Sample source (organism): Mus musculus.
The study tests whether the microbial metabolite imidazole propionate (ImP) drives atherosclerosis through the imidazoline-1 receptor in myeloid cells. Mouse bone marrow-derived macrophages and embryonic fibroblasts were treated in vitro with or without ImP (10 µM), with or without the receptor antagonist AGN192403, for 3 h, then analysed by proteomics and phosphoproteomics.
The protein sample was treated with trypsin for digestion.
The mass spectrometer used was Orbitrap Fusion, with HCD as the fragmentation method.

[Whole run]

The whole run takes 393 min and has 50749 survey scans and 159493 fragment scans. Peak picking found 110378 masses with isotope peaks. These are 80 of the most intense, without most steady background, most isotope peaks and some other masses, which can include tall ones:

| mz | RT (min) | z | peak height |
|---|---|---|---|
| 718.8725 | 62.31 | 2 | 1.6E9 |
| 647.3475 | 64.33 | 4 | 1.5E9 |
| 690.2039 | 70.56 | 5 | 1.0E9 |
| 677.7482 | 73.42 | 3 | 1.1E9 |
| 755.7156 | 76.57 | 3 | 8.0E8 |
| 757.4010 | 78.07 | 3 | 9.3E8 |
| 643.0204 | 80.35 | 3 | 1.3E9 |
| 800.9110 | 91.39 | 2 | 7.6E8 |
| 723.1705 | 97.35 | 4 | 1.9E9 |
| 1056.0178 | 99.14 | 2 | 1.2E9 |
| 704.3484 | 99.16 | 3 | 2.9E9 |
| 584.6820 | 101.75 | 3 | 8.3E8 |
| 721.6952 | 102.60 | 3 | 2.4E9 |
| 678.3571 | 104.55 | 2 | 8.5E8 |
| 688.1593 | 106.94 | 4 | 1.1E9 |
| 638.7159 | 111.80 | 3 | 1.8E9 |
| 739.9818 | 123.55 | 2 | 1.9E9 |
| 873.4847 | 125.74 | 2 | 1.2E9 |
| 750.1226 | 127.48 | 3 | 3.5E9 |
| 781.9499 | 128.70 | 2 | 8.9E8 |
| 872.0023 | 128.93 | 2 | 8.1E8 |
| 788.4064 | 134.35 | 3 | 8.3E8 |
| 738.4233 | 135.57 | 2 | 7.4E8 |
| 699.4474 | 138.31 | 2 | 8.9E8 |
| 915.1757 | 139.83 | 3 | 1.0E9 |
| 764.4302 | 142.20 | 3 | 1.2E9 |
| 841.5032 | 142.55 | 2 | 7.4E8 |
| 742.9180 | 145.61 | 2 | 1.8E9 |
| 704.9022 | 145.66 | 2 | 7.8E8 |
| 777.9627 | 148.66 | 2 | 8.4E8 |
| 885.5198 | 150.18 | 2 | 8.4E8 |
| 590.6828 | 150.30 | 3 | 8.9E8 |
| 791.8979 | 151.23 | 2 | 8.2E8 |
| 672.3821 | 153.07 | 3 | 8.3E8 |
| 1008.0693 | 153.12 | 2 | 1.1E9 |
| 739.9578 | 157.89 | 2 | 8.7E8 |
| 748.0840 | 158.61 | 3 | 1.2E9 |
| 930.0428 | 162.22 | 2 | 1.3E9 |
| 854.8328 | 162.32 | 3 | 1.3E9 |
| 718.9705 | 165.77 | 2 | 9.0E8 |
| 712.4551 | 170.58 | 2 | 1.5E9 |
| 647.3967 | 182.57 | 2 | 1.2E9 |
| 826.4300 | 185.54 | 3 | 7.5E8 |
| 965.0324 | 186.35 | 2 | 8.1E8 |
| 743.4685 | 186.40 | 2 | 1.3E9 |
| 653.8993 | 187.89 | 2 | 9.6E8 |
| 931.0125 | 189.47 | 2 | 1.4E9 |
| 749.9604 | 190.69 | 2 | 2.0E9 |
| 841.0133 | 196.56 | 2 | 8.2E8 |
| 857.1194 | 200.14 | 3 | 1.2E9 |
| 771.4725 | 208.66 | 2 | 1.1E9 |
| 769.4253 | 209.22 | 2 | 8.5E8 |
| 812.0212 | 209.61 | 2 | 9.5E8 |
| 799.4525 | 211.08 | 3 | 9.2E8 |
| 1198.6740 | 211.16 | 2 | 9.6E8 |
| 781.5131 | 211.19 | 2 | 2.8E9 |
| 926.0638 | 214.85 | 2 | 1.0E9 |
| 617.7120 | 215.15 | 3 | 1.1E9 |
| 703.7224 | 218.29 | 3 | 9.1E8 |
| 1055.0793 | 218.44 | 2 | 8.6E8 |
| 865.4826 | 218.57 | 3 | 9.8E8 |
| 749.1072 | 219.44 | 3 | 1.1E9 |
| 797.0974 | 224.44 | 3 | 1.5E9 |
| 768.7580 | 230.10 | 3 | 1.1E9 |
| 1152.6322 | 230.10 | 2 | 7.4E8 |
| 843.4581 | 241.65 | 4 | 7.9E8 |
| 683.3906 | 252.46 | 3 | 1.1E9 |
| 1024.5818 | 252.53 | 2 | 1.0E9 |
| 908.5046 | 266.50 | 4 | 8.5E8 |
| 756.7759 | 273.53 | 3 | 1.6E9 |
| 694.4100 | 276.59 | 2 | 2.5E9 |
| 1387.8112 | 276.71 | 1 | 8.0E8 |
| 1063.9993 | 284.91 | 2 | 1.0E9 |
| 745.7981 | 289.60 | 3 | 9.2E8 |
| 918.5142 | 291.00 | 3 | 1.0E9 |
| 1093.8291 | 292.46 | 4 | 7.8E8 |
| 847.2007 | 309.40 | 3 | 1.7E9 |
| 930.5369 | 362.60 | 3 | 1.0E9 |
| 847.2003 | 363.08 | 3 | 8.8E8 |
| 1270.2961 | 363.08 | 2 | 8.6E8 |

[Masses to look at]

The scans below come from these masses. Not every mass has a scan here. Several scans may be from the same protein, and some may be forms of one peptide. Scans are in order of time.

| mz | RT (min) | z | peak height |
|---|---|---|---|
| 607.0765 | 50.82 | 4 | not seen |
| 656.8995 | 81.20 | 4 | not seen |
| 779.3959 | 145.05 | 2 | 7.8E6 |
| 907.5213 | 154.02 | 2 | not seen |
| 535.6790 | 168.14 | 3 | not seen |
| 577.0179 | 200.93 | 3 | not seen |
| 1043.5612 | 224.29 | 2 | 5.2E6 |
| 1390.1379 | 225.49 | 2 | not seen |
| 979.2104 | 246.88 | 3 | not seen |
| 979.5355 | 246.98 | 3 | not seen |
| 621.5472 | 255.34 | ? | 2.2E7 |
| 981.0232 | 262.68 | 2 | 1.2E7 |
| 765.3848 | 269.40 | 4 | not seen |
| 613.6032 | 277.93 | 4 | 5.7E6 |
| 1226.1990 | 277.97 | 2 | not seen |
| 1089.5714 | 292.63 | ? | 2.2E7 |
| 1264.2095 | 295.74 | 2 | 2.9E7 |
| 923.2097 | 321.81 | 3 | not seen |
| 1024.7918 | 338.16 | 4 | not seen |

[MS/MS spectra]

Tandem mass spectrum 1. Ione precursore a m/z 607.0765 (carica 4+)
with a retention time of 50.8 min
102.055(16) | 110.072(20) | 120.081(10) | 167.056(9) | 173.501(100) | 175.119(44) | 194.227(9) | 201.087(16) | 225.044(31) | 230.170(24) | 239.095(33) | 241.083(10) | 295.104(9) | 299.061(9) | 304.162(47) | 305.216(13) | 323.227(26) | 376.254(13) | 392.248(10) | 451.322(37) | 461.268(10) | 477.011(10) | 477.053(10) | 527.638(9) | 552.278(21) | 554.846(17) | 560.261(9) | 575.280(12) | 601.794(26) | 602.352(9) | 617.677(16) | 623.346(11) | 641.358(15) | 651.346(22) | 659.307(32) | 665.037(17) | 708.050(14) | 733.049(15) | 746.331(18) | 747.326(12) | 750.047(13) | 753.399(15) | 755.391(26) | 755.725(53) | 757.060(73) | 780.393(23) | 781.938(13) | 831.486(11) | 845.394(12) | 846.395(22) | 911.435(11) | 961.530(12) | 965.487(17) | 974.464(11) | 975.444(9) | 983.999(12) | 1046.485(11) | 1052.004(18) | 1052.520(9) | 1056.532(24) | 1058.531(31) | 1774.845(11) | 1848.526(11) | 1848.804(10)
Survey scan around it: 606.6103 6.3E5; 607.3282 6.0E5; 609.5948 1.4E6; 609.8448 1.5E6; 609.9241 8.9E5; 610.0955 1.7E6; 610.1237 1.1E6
Suggested sequence: [+304.2071]-K[+304.2071]LEEDRAEAAEAAEER
Probability correct: 0.99
Peak annotations:
102.06  imm. E
175.12  y1
304.16  y2
305.22  tag ion
554.85  b4++
575.28  y5
601.79  y11++
617.68  b11+++
641.36  b12+++
659.31  y12++
665.04  b13+++
708.05  b14+++
781.94  b8-NH3++
846.40  y8
961.53  b12++
975.44  y9
1046.49  y10

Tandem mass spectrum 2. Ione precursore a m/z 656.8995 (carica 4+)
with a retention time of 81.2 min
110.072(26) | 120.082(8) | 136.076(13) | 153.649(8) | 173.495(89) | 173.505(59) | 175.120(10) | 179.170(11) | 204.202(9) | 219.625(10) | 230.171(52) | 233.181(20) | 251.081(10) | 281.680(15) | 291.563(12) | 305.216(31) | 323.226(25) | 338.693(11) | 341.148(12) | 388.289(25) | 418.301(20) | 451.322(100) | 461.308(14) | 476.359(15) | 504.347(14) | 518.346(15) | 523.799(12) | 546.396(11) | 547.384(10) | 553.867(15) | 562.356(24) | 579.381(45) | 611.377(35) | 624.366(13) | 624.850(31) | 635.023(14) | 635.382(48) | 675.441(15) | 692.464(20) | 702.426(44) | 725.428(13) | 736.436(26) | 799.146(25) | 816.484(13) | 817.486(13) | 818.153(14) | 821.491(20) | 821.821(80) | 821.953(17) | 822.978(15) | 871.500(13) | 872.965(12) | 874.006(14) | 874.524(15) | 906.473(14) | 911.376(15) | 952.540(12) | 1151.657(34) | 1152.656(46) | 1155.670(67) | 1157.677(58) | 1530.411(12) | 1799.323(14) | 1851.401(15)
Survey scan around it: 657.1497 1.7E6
Suggested sequence: [+304.2071]-LK[+304.2071]GQADYEEVK[+304.2071]K[+304.2071]
Probability correct: 0.99
Peak annotations:
136.08  imm. Y
305.22  tag ion
418.30  b1
451.32  y1
518.35  b4++
553.87  b5++
611.38  b6++
702.43  y6++
725.43  b11+++
736.44  y11+++
821.95  b9++

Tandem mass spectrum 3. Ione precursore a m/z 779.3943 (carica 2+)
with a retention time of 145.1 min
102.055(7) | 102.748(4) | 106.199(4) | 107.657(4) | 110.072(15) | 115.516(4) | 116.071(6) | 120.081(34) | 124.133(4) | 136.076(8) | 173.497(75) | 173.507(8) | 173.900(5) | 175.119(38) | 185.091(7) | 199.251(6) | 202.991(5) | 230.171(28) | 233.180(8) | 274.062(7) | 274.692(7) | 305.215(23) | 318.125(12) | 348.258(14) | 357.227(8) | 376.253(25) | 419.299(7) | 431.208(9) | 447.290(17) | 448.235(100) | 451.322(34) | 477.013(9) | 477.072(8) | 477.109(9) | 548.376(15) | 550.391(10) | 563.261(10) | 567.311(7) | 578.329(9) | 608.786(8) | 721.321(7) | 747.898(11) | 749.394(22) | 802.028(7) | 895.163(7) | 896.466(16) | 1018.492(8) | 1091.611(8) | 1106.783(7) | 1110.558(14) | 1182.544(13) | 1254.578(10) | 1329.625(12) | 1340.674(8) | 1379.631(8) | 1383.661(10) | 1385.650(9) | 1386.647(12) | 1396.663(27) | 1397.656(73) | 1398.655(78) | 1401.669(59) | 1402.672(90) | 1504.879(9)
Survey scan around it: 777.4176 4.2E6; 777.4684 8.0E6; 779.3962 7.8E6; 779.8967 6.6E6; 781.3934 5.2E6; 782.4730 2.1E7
Suggested sequence: [+304.2071]-AAMGNFVDLC[+57.0215]R
Probability correct: 0.99
Peak annotations:
120.08  imm. F
175.12  y1
305.22  tag ion
318.13  y2-NH3
348.26  a1
376.25  b1
419.30  a2
431.21  y3-NH3
447.29  b2
448.24  y3
563.26  y4
578.33  b3
749.39  b5
896.47  b6
1110.56  b8
1182.54  y10

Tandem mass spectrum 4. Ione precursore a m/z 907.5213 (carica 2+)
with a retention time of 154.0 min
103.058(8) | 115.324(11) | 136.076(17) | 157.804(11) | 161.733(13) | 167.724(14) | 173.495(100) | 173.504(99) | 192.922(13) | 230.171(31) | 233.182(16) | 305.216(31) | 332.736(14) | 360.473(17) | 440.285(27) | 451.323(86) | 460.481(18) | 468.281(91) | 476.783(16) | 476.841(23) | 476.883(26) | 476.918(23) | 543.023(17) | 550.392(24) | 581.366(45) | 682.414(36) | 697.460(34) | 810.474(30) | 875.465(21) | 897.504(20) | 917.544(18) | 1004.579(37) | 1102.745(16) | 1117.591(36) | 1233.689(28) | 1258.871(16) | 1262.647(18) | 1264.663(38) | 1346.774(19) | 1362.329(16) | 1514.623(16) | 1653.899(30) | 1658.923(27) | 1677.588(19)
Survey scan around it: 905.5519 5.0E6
Suggested sequence: [+304.2071]-YITQSGYFVK[+304.2071]
Probability correct: 0.99
Peak annotations:
136.08  imm. Y
305.22  tag ion
440.29  a1
451.32  y1
468.28  b1
550.39  y2
581.37  b2
682.41  b3
697.46  y3
810.47  b4
897.50  b5
917.54  y5
1004.58  y6
1117.59  b7
1233.69  y8
1264.66  b8
1346.77  y9

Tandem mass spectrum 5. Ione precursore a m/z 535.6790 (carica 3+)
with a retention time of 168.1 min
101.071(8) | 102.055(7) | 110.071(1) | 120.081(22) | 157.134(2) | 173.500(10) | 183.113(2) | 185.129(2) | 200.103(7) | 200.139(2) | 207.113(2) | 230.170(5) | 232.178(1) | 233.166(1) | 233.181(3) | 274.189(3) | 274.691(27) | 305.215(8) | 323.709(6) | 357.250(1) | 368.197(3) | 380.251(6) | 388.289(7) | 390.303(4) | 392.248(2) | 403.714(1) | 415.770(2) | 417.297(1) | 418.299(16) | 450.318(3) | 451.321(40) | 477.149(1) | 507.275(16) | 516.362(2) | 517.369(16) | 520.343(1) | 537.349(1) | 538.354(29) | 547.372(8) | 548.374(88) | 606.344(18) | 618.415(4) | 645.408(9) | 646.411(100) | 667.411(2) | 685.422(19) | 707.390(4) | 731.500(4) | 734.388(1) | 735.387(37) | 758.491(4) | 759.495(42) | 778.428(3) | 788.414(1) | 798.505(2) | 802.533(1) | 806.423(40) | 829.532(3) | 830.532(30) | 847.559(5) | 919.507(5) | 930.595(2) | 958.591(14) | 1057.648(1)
Suggested sequence: [+304.2071]-LVEIAQVPK[+304.2071]
Probability correct: 0.99
Peak annotations:
101.07  imm. Q
102.06  imm. E
157.13  int. IA-CO
185.13  int. IA
200.10  int. AQ
274.69  y2++
305.22  tag ion
390.30  a1
418.30  b1
451.32  y1
517.37  b2
548.37  y2
618.42  a3
646.41  b3
731.50  a4
759.50  b4
802.53  a5
830.53  b5
930.60  a6
958.59  b6
Probable co-eluting peptide: [+304.2071]-SDVEAIFSK[+304.2071], charge 3, m/z 535.31; its peaks: b2 507.28, y2 538.35, b3 606.34, y3 685.42, b4 735.39, y4 798.51, b5 806.42, b6 919.51

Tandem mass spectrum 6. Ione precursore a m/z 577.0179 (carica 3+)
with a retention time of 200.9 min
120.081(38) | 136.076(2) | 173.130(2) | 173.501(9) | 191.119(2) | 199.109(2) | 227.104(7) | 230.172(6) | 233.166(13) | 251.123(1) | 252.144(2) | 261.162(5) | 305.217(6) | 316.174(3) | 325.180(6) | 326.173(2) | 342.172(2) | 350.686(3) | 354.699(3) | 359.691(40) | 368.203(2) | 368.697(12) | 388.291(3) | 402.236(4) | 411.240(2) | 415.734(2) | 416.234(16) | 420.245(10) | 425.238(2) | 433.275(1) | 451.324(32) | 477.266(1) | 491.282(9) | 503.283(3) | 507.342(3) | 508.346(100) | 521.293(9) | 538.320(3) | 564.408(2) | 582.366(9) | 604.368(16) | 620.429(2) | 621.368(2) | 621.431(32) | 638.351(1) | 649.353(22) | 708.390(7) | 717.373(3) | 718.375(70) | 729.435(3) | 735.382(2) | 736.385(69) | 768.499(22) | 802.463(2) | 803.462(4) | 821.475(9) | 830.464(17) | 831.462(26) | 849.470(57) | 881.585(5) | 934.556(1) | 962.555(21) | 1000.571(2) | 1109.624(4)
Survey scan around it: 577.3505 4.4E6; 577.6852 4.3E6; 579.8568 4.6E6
Suggested sequence: [+304.2071]-SQTSILGLSSK[+304.2071]
Probability correct: 0.90
Peak annotations:
261.16  y2-NH3++
305.22  tag ion
451.32  y1
503.28  b2-NH3
708.39  b4
803.46  b5-H2O
821.48  b5
934.56  b6

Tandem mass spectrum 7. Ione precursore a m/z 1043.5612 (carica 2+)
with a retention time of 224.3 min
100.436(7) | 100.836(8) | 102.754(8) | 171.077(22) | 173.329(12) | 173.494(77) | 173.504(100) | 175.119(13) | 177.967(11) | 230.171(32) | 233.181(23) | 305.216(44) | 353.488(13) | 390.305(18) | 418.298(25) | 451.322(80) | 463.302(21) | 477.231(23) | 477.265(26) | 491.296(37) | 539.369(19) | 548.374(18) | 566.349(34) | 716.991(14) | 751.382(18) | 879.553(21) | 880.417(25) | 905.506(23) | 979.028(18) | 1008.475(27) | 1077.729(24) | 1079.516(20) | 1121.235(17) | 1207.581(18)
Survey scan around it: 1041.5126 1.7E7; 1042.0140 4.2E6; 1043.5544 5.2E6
Suggested sequence: [+304.2071]-WMEEQAQSLIDK[+304.2071]
Probability correct: 0.99
Peak annotations:
305.22  tag ion
451.32  y1
463.30  a1
491.30  b1
566.35  y2
751.38  b3
879.55  y5
880.42  b4
1008.48  b5
1079.52  b6
1207.58  b7

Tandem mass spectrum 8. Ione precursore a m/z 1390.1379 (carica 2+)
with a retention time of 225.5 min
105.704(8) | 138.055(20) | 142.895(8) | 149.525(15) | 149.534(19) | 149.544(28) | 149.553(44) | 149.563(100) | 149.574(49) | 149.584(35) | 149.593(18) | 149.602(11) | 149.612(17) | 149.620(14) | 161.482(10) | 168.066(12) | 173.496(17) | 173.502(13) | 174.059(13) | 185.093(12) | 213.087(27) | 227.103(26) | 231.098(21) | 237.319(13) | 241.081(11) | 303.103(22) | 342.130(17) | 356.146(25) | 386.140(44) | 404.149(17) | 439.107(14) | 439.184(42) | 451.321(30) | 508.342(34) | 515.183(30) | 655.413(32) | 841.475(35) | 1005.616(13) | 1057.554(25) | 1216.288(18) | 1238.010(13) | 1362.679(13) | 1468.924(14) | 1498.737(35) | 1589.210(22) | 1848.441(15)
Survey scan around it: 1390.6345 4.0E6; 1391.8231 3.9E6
Suggested sequence: [+42.0106]-MEVLQC[+57.0215]DGC[+57.0215]DFRAPSYEDLK[+304.2071]
Probability correct: 0.40
Peak annotations:
174.06  b1
303.10  b2
451.32  y1

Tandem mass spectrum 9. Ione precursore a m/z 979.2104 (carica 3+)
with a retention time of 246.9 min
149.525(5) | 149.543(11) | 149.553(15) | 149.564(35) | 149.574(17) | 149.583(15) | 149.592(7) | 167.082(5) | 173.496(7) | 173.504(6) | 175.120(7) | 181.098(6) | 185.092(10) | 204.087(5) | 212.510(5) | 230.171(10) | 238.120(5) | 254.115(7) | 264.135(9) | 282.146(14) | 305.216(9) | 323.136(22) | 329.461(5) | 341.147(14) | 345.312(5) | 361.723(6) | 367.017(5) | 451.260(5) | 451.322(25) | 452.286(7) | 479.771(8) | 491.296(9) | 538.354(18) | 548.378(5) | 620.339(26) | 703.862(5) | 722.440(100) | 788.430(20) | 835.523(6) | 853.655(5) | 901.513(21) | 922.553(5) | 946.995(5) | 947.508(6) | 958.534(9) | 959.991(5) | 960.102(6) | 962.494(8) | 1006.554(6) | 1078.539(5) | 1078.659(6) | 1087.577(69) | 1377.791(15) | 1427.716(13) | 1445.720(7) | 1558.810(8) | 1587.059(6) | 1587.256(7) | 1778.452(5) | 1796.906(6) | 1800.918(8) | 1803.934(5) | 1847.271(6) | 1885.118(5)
Suggested sequence: [+304.2071]-WEPALGEPSSSIPTTVGSLPSSK[+304.2071]
Probability correct: 0.90
Peak annotations:
167.08  int. PS-H2O
185.09  int. PS
305.22  tag ion
361.72  y4++
451.32  y1
491.30  b1
538.35  y2
620.34  b2
722.44  y4
788.43  b4
835.52  y5
901.51  b5
922.55  y6
958.53  b6
1087.58  b7
1377.79  y11
1427.72  b11-H2O
1445.72  b11
1558.81  b12

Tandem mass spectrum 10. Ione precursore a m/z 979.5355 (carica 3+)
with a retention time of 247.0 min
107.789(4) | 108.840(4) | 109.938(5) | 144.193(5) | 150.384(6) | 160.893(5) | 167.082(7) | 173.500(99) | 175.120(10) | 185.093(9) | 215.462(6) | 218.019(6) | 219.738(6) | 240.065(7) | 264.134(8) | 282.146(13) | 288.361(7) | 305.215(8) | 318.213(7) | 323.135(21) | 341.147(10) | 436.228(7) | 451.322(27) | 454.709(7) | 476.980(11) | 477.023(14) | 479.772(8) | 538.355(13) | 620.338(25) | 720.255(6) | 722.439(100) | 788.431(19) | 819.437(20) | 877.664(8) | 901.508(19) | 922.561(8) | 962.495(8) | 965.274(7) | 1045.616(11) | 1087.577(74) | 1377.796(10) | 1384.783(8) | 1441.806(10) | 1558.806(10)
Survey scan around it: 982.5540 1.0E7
Suggested sequence: [+304.2071]-WEPALGEPSSSIPTTVGSLPSSK[+304.2071] at M+1
Probability correct: 0.90
Peak annotations:
167.08  int. PS-H2O
185.09  int. PS
305.22  tag ion
451.32  y1
538.36  y2
620.34  b2
722.44  y4
788.43  b4
901.51  b5
922.56  y6
1087.58  b7
1377.80  y11
1558.81  b12

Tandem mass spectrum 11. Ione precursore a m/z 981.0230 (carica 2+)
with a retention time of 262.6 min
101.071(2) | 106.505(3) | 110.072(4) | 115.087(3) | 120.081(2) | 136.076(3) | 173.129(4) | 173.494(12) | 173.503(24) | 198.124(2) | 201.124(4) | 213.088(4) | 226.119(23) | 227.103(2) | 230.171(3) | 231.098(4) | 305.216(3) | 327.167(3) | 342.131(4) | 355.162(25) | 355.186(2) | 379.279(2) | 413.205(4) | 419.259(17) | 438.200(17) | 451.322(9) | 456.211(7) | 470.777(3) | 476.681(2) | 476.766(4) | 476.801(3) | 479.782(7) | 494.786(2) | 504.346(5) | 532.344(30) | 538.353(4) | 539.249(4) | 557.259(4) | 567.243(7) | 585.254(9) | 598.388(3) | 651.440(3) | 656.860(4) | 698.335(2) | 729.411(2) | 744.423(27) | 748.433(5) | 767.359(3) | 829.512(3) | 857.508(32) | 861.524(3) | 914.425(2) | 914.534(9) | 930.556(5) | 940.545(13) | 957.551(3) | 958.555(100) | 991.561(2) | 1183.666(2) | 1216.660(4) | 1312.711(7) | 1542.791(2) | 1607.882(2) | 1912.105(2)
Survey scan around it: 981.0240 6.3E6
Suggested sequence: [+304.2071]-NLPDITPQETEISLS
Probability correct: 0.99
Peak annotations:
101.07  imm. Q
198.12  int. PQ-CO
201.12  y2-H2O
213.09  int. PD
226.12  int. PQ
231.10  int. ET
305.22  tag ion
327.17  int. TPQ
355.16  int. PQE
419.26  b1
456.21  int. TPQE
504.35  a2
532.34  b2
585.25  int. PQETE
698.34  int. PQETEI
744.42  b4
829.51  a5
857.51  b5
930.56  a6
940.55  b6-H2O
958.56  b6
1183.67  b8
1312.71  b9
1542.79  b11

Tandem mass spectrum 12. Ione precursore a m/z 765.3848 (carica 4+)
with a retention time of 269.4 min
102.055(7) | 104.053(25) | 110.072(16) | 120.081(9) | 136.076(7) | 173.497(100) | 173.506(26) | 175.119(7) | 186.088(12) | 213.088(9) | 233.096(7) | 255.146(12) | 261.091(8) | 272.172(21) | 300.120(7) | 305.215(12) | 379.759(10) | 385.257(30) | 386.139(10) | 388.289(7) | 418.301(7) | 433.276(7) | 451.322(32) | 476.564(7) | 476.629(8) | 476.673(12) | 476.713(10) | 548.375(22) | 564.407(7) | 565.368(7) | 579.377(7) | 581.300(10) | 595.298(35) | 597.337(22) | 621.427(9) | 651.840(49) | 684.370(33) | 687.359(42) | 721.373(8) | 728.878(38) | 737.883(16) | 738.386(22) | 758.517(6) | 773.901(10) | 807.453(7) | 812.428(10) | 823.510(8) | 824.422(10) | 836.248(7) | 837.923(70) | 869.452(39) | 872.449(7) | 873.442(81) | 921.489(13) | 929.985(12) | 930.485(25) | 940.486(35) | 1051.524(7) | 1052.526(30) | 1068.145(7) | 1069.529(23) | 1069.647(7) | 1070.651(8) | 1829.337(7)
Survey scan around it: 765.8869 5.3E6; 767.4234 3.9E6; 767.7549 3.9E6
Suggested sequence: [+304.2071]-VSDDTVMHLATAEALMEAGQSPDLPR
Probability correct: 0.99
Peak annotations:
102.06  imm. E
104.05  imm. M
110.07  imm. H
175.12  y1
186.09  int. GQ
213.09  int. PD
233.10  int. ME-CO
255.15  y2-NH3
261.09  int. ME
272.17  y2
300.12  int. SPD
305.22  tag ion
385.26  y3
595.30  b8++
597.34  y5
651.84  b9++
684.37  y6
687.36  b10++
721.37  b4
728.88  b11-H2O++
737.88  b11++
738.39  b11++ isotope
812.43  y7
837.92  b13++
869.45  y8
873.44  b14++
921.49  b6
929.99  b15++
930.49  b15++ isotope
940.49  y9
1051.52  y10-H2O
1052.53  b7
1069.53  y10

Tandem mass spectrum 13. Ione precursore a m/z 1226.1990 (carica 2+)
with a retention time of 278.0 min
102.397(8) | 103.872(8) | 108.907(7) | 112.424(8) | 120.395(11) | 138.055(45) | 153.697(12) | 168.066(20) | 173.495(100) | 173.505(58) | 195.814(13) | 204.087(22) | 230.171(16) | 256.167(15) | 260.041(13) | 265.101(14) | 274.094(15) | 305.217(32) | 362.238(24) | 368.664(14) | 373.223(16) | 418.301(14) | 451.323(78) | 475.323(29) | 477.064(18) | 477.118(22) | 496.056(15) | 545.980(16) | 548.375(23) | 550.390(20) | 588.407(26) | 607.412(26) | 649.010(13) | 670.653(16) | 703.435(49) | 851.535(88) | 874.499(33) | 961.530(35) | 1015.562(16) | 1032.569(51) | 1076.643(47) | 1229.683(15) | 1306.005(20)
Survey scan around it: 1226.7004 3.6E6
Suggested sequence: [+304.2071]-GILDGNSAPVFPQPFGVK[+304.2071]
Probability correct: 0.99
Peak annotations:
305.22  tag ion
362.24  b1
451.32  y1
475.32  b2
550.39  y2
588.41  b3
607.41  y3
703.44  b4
851.54  y5
874.50  b6
961.53  b7
1032.57  b8
1076.64  y7

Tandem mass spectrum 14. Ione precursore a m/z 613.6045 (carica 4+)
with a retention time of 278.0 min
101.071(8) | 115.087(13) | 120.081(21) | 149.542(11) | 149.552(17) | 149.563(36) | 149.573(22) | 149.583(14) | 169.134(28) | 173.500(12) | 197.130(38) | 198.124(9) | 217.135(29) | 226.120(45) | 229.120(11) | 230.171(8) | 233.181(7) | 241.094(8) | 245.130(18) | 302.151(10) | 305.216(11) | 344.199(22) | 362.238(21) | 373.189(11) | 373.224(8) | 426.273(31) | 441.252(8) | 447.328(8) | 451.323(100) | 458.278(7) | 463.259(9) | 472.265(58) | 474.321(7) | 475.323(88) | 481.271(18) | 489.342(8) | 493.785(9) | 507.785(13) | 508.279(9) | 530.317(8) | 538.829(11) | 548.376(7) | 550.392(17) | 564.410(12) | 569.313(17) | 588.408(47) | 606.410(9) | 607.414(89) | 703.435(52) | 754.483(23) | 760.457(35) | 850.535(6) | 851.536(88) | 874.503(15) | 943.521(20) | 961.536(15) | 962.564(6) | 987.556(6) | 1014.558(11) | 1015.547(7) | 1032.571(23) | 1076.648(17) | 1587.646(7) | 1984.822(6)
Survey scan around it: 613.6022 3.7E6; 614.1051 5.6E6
Same neutral mass as scan 13, in a different charge state and at about the same time. The peaks in common include that scan's b6, b7, b8, y1, y2, y3, y5 and y7.
Suggested sequence: [+304.2071]-GILDGNSAPVFPQPFGVK[+304.2071]
Probability correct: 0.99
Peak annotations:
101.07  imm. Q
120.08  imm. F
169.13  int. PV-CO
197.13  int. PV
198.12  int. PQ-CO
217.14  int. FP-CO
226.12  int. PQ
229.12  int. LD
245.13  int. FP
302.15  int. PFG
305.22  tag ion
344.20  int. PVF
362.24  b1
373.19  int. FPQ
426.27  y5++
441.25  int. PVFP
447.33  a2
451.32  y1
475.32  b2
530.32  y7-NH3++
538.83  y7++
550.39  y2
569.31  int. PVFPQ
588.41  b3
607.41  y3
703.44  b4
754.48  y4
760.46  b5
851.54  y5
874.50  b6
943.52  b7-H2O
961.54  b7
962.56  y6-NH3
1014.56  b8-H2O
1015.55  b8-NH3
1032.57  b8
1076.65  y7

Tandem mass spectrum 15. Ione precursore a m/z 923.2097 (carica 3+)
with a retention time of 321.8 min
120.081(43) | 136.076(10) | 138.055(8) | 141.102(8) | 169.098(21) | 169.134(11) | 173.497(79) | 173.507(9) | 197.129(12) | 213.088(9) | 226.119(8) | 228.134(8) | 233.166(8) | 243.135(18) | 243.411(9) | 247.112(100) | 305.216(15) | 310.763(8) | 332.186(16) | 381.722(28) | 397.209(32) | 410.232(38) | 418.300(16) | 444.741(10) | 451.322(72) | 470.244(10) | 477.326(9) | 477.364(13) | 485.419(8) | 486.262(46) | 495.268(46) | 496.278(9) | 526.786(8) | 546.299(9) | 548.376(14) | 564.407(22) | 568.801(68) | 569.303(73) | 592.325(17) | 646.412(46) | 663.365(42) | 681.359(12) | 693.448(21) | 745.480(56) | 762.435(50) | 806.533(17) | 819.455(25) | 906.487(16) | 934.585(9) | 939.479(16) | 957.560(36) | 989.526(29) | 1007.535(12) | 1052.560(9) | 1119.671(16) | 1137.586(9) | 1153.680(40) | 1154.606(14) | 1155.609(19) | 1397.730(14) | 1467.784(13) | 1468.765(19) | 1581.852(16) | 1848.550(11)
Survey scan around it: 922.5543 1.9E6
Suggested sequence: [+304.2071]-LIDVPDPVPALDVGQQLEIK[+304.2071]
Probability correct: 0.99
Peak annotations:
305.22  tag ion
397.21  int. PALD
418.30  b1
451.32  y1
496.28  int. PALDV
564.41  y2
646.41  b3
693.45  y3
745.48  b4
806.53  y4
934.59  y5
957.56  b6
1119.67  y7
1153.68  b8

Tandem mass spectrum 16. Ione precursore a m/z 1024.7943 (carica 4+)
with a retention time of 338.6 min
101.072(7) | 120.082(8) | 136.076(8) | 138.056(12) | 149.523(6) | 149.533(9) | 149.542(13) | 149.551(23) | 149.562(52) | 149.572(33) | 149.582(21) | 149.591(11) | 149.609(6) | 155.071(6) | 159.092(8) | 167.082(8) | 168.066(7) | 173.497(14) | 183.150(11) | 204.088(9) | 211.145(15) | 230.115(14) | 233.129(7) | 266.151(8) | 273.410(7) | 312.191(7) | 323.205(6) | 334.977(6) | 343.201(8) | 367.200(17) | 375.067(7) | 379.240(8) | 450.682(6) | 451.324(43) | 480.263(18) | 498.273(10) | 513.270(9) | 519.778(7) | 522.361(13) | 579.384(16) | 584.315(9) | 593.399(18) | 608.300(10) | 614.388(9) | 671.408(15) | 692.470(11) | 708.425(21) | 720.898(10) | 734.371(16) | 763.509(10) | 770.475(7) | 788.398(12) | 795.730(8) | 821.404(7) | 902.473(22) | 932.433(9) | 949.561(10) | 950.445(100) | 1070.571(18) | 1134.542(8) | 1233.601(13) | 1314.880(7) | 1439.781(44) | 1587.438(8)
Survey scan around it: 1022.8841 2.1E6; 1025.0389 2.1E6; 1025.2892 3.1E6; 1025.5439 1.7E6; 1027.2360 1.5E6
Suggested sequence: [+304.2071]-QEGDSEPSVTQIADVVTPLWTVPYTEQLEQK[+304.2071]
Probability correct: 0.90
Peak annotations:
101.07  imm. Q
136.08  imm. Y
159.09  imm. W
312.19  int. TPL
343.20  int. TQI
451.32  y1
498.27  int. TPLW
513.27  int. PSVTQ
579.38  y2
708.43  y3
734.37  b4
821.40  b5
932.43  b6-H2O
950.45  b6
1134.54  b8
1233.60  b9
1439.78  y9

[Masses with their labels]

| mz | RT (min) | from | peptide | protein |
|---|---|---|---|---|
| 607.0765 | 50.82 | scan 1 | [+304.2071]-K[+304.2071]LEEDRAEAAEAAEER | Tsc1 |
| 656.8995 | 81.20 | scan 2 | [+304.2071]-LK[+304.2071]GQADYEEVK[+304.2071]K[+304.2071] | Cux1 |
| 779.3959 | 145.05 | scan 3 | [+304.2071]-AAMGNFVDLC[+57.0215]R | Trmt2a |
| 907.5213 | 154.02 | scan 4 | [+304.2071]-YITQSGYFVK[+304.2071] | Adprh |
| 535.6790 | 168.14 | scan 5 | [+304.2071]-LVEIAQVPK[+304.2071] | Ugp2 |
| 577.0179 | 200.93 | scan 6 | [+304.2071]-SQTSILGLSSK[+304.2071] | Znf462 |
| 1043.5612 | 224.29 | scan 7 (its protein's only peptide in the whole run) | [+304.2071]-WMEEQAQSLIDK[+304.2071] | Snrpc (rests on one peptide) |
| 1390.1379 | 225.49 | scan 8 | [+42.0106]-MEVLQC[+57.0215]DGC[+57.0215]DFRAPSYEDLK[+304.2071] (only a guess) | Znf462, if the peptide is right |
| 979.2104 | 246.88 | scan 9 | [+304.2071]-WEPALGEPSSSIPTTVGSLPSSK[+304.2071] | Tsc1 |
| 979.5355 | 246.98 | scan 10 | [+304.2071]-WEPALGEPSSSIPTTVGSLPSSK[+304.2071] at M+1 | Tsc1 |
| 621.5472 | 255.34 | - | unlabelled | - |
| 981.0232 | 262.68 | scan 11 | [+304.2071]-NLPDITPQETEISLS | Trmt2a |
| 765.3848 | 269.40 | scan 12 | [+304.2071]-VSDDTVMHLATAEALMEAGQSPDLPR | Adprh |
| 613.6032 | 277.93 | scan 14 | [+304.2071]-GILDGNSAPVFPQPFGVK[+304.2071] | Adprh |
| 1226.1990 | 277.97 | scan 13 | [+304.2071]-GILDGNSAPVFPQPFGVK[+304.2071] | Adprh |
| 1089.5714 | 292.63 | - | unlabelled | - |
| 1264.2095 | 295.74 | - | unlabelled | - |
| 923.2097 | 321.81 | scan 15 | [+304.2071]-LIDVPDPVPALDVGQQLEIK[+304.2071] | Cux1 |
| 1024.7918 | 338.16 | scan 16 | [+304.2071]-QEGDSEPSVTQIADVVTPLWTVPYTEQLEQK[+304.2071] | Trmt2a |

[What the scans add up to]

- Scans 1, 9 and 10: 2 peptides of Hamartin (Tsc1, Q9EP53). These scans cover residues 974-989 and 1057-1079 of its 1161 residues.
- Scans 2 and 15: 2 peptides of Homeobox protein cut-like 1 (Cux1, P53564). These scans cover residues 85-104 and 343-354 of its 1515 residues.
- Scans 3, 11 and 16: 3 peptides of tRNA (uracil-5-)-methyltransferase homolog A (Trmt2a, Q8BNV1). These scans cover residues 147-177, 532-542 and 599-613 of its 613 residues.
- Scans 4, 12, 13 and 14: 3 peptides of ADP-ribosylhydrolase ARH1 (Adprh, P54923). These scans cover residues 58-83, 210-219 and 240-257 of its 362 residues.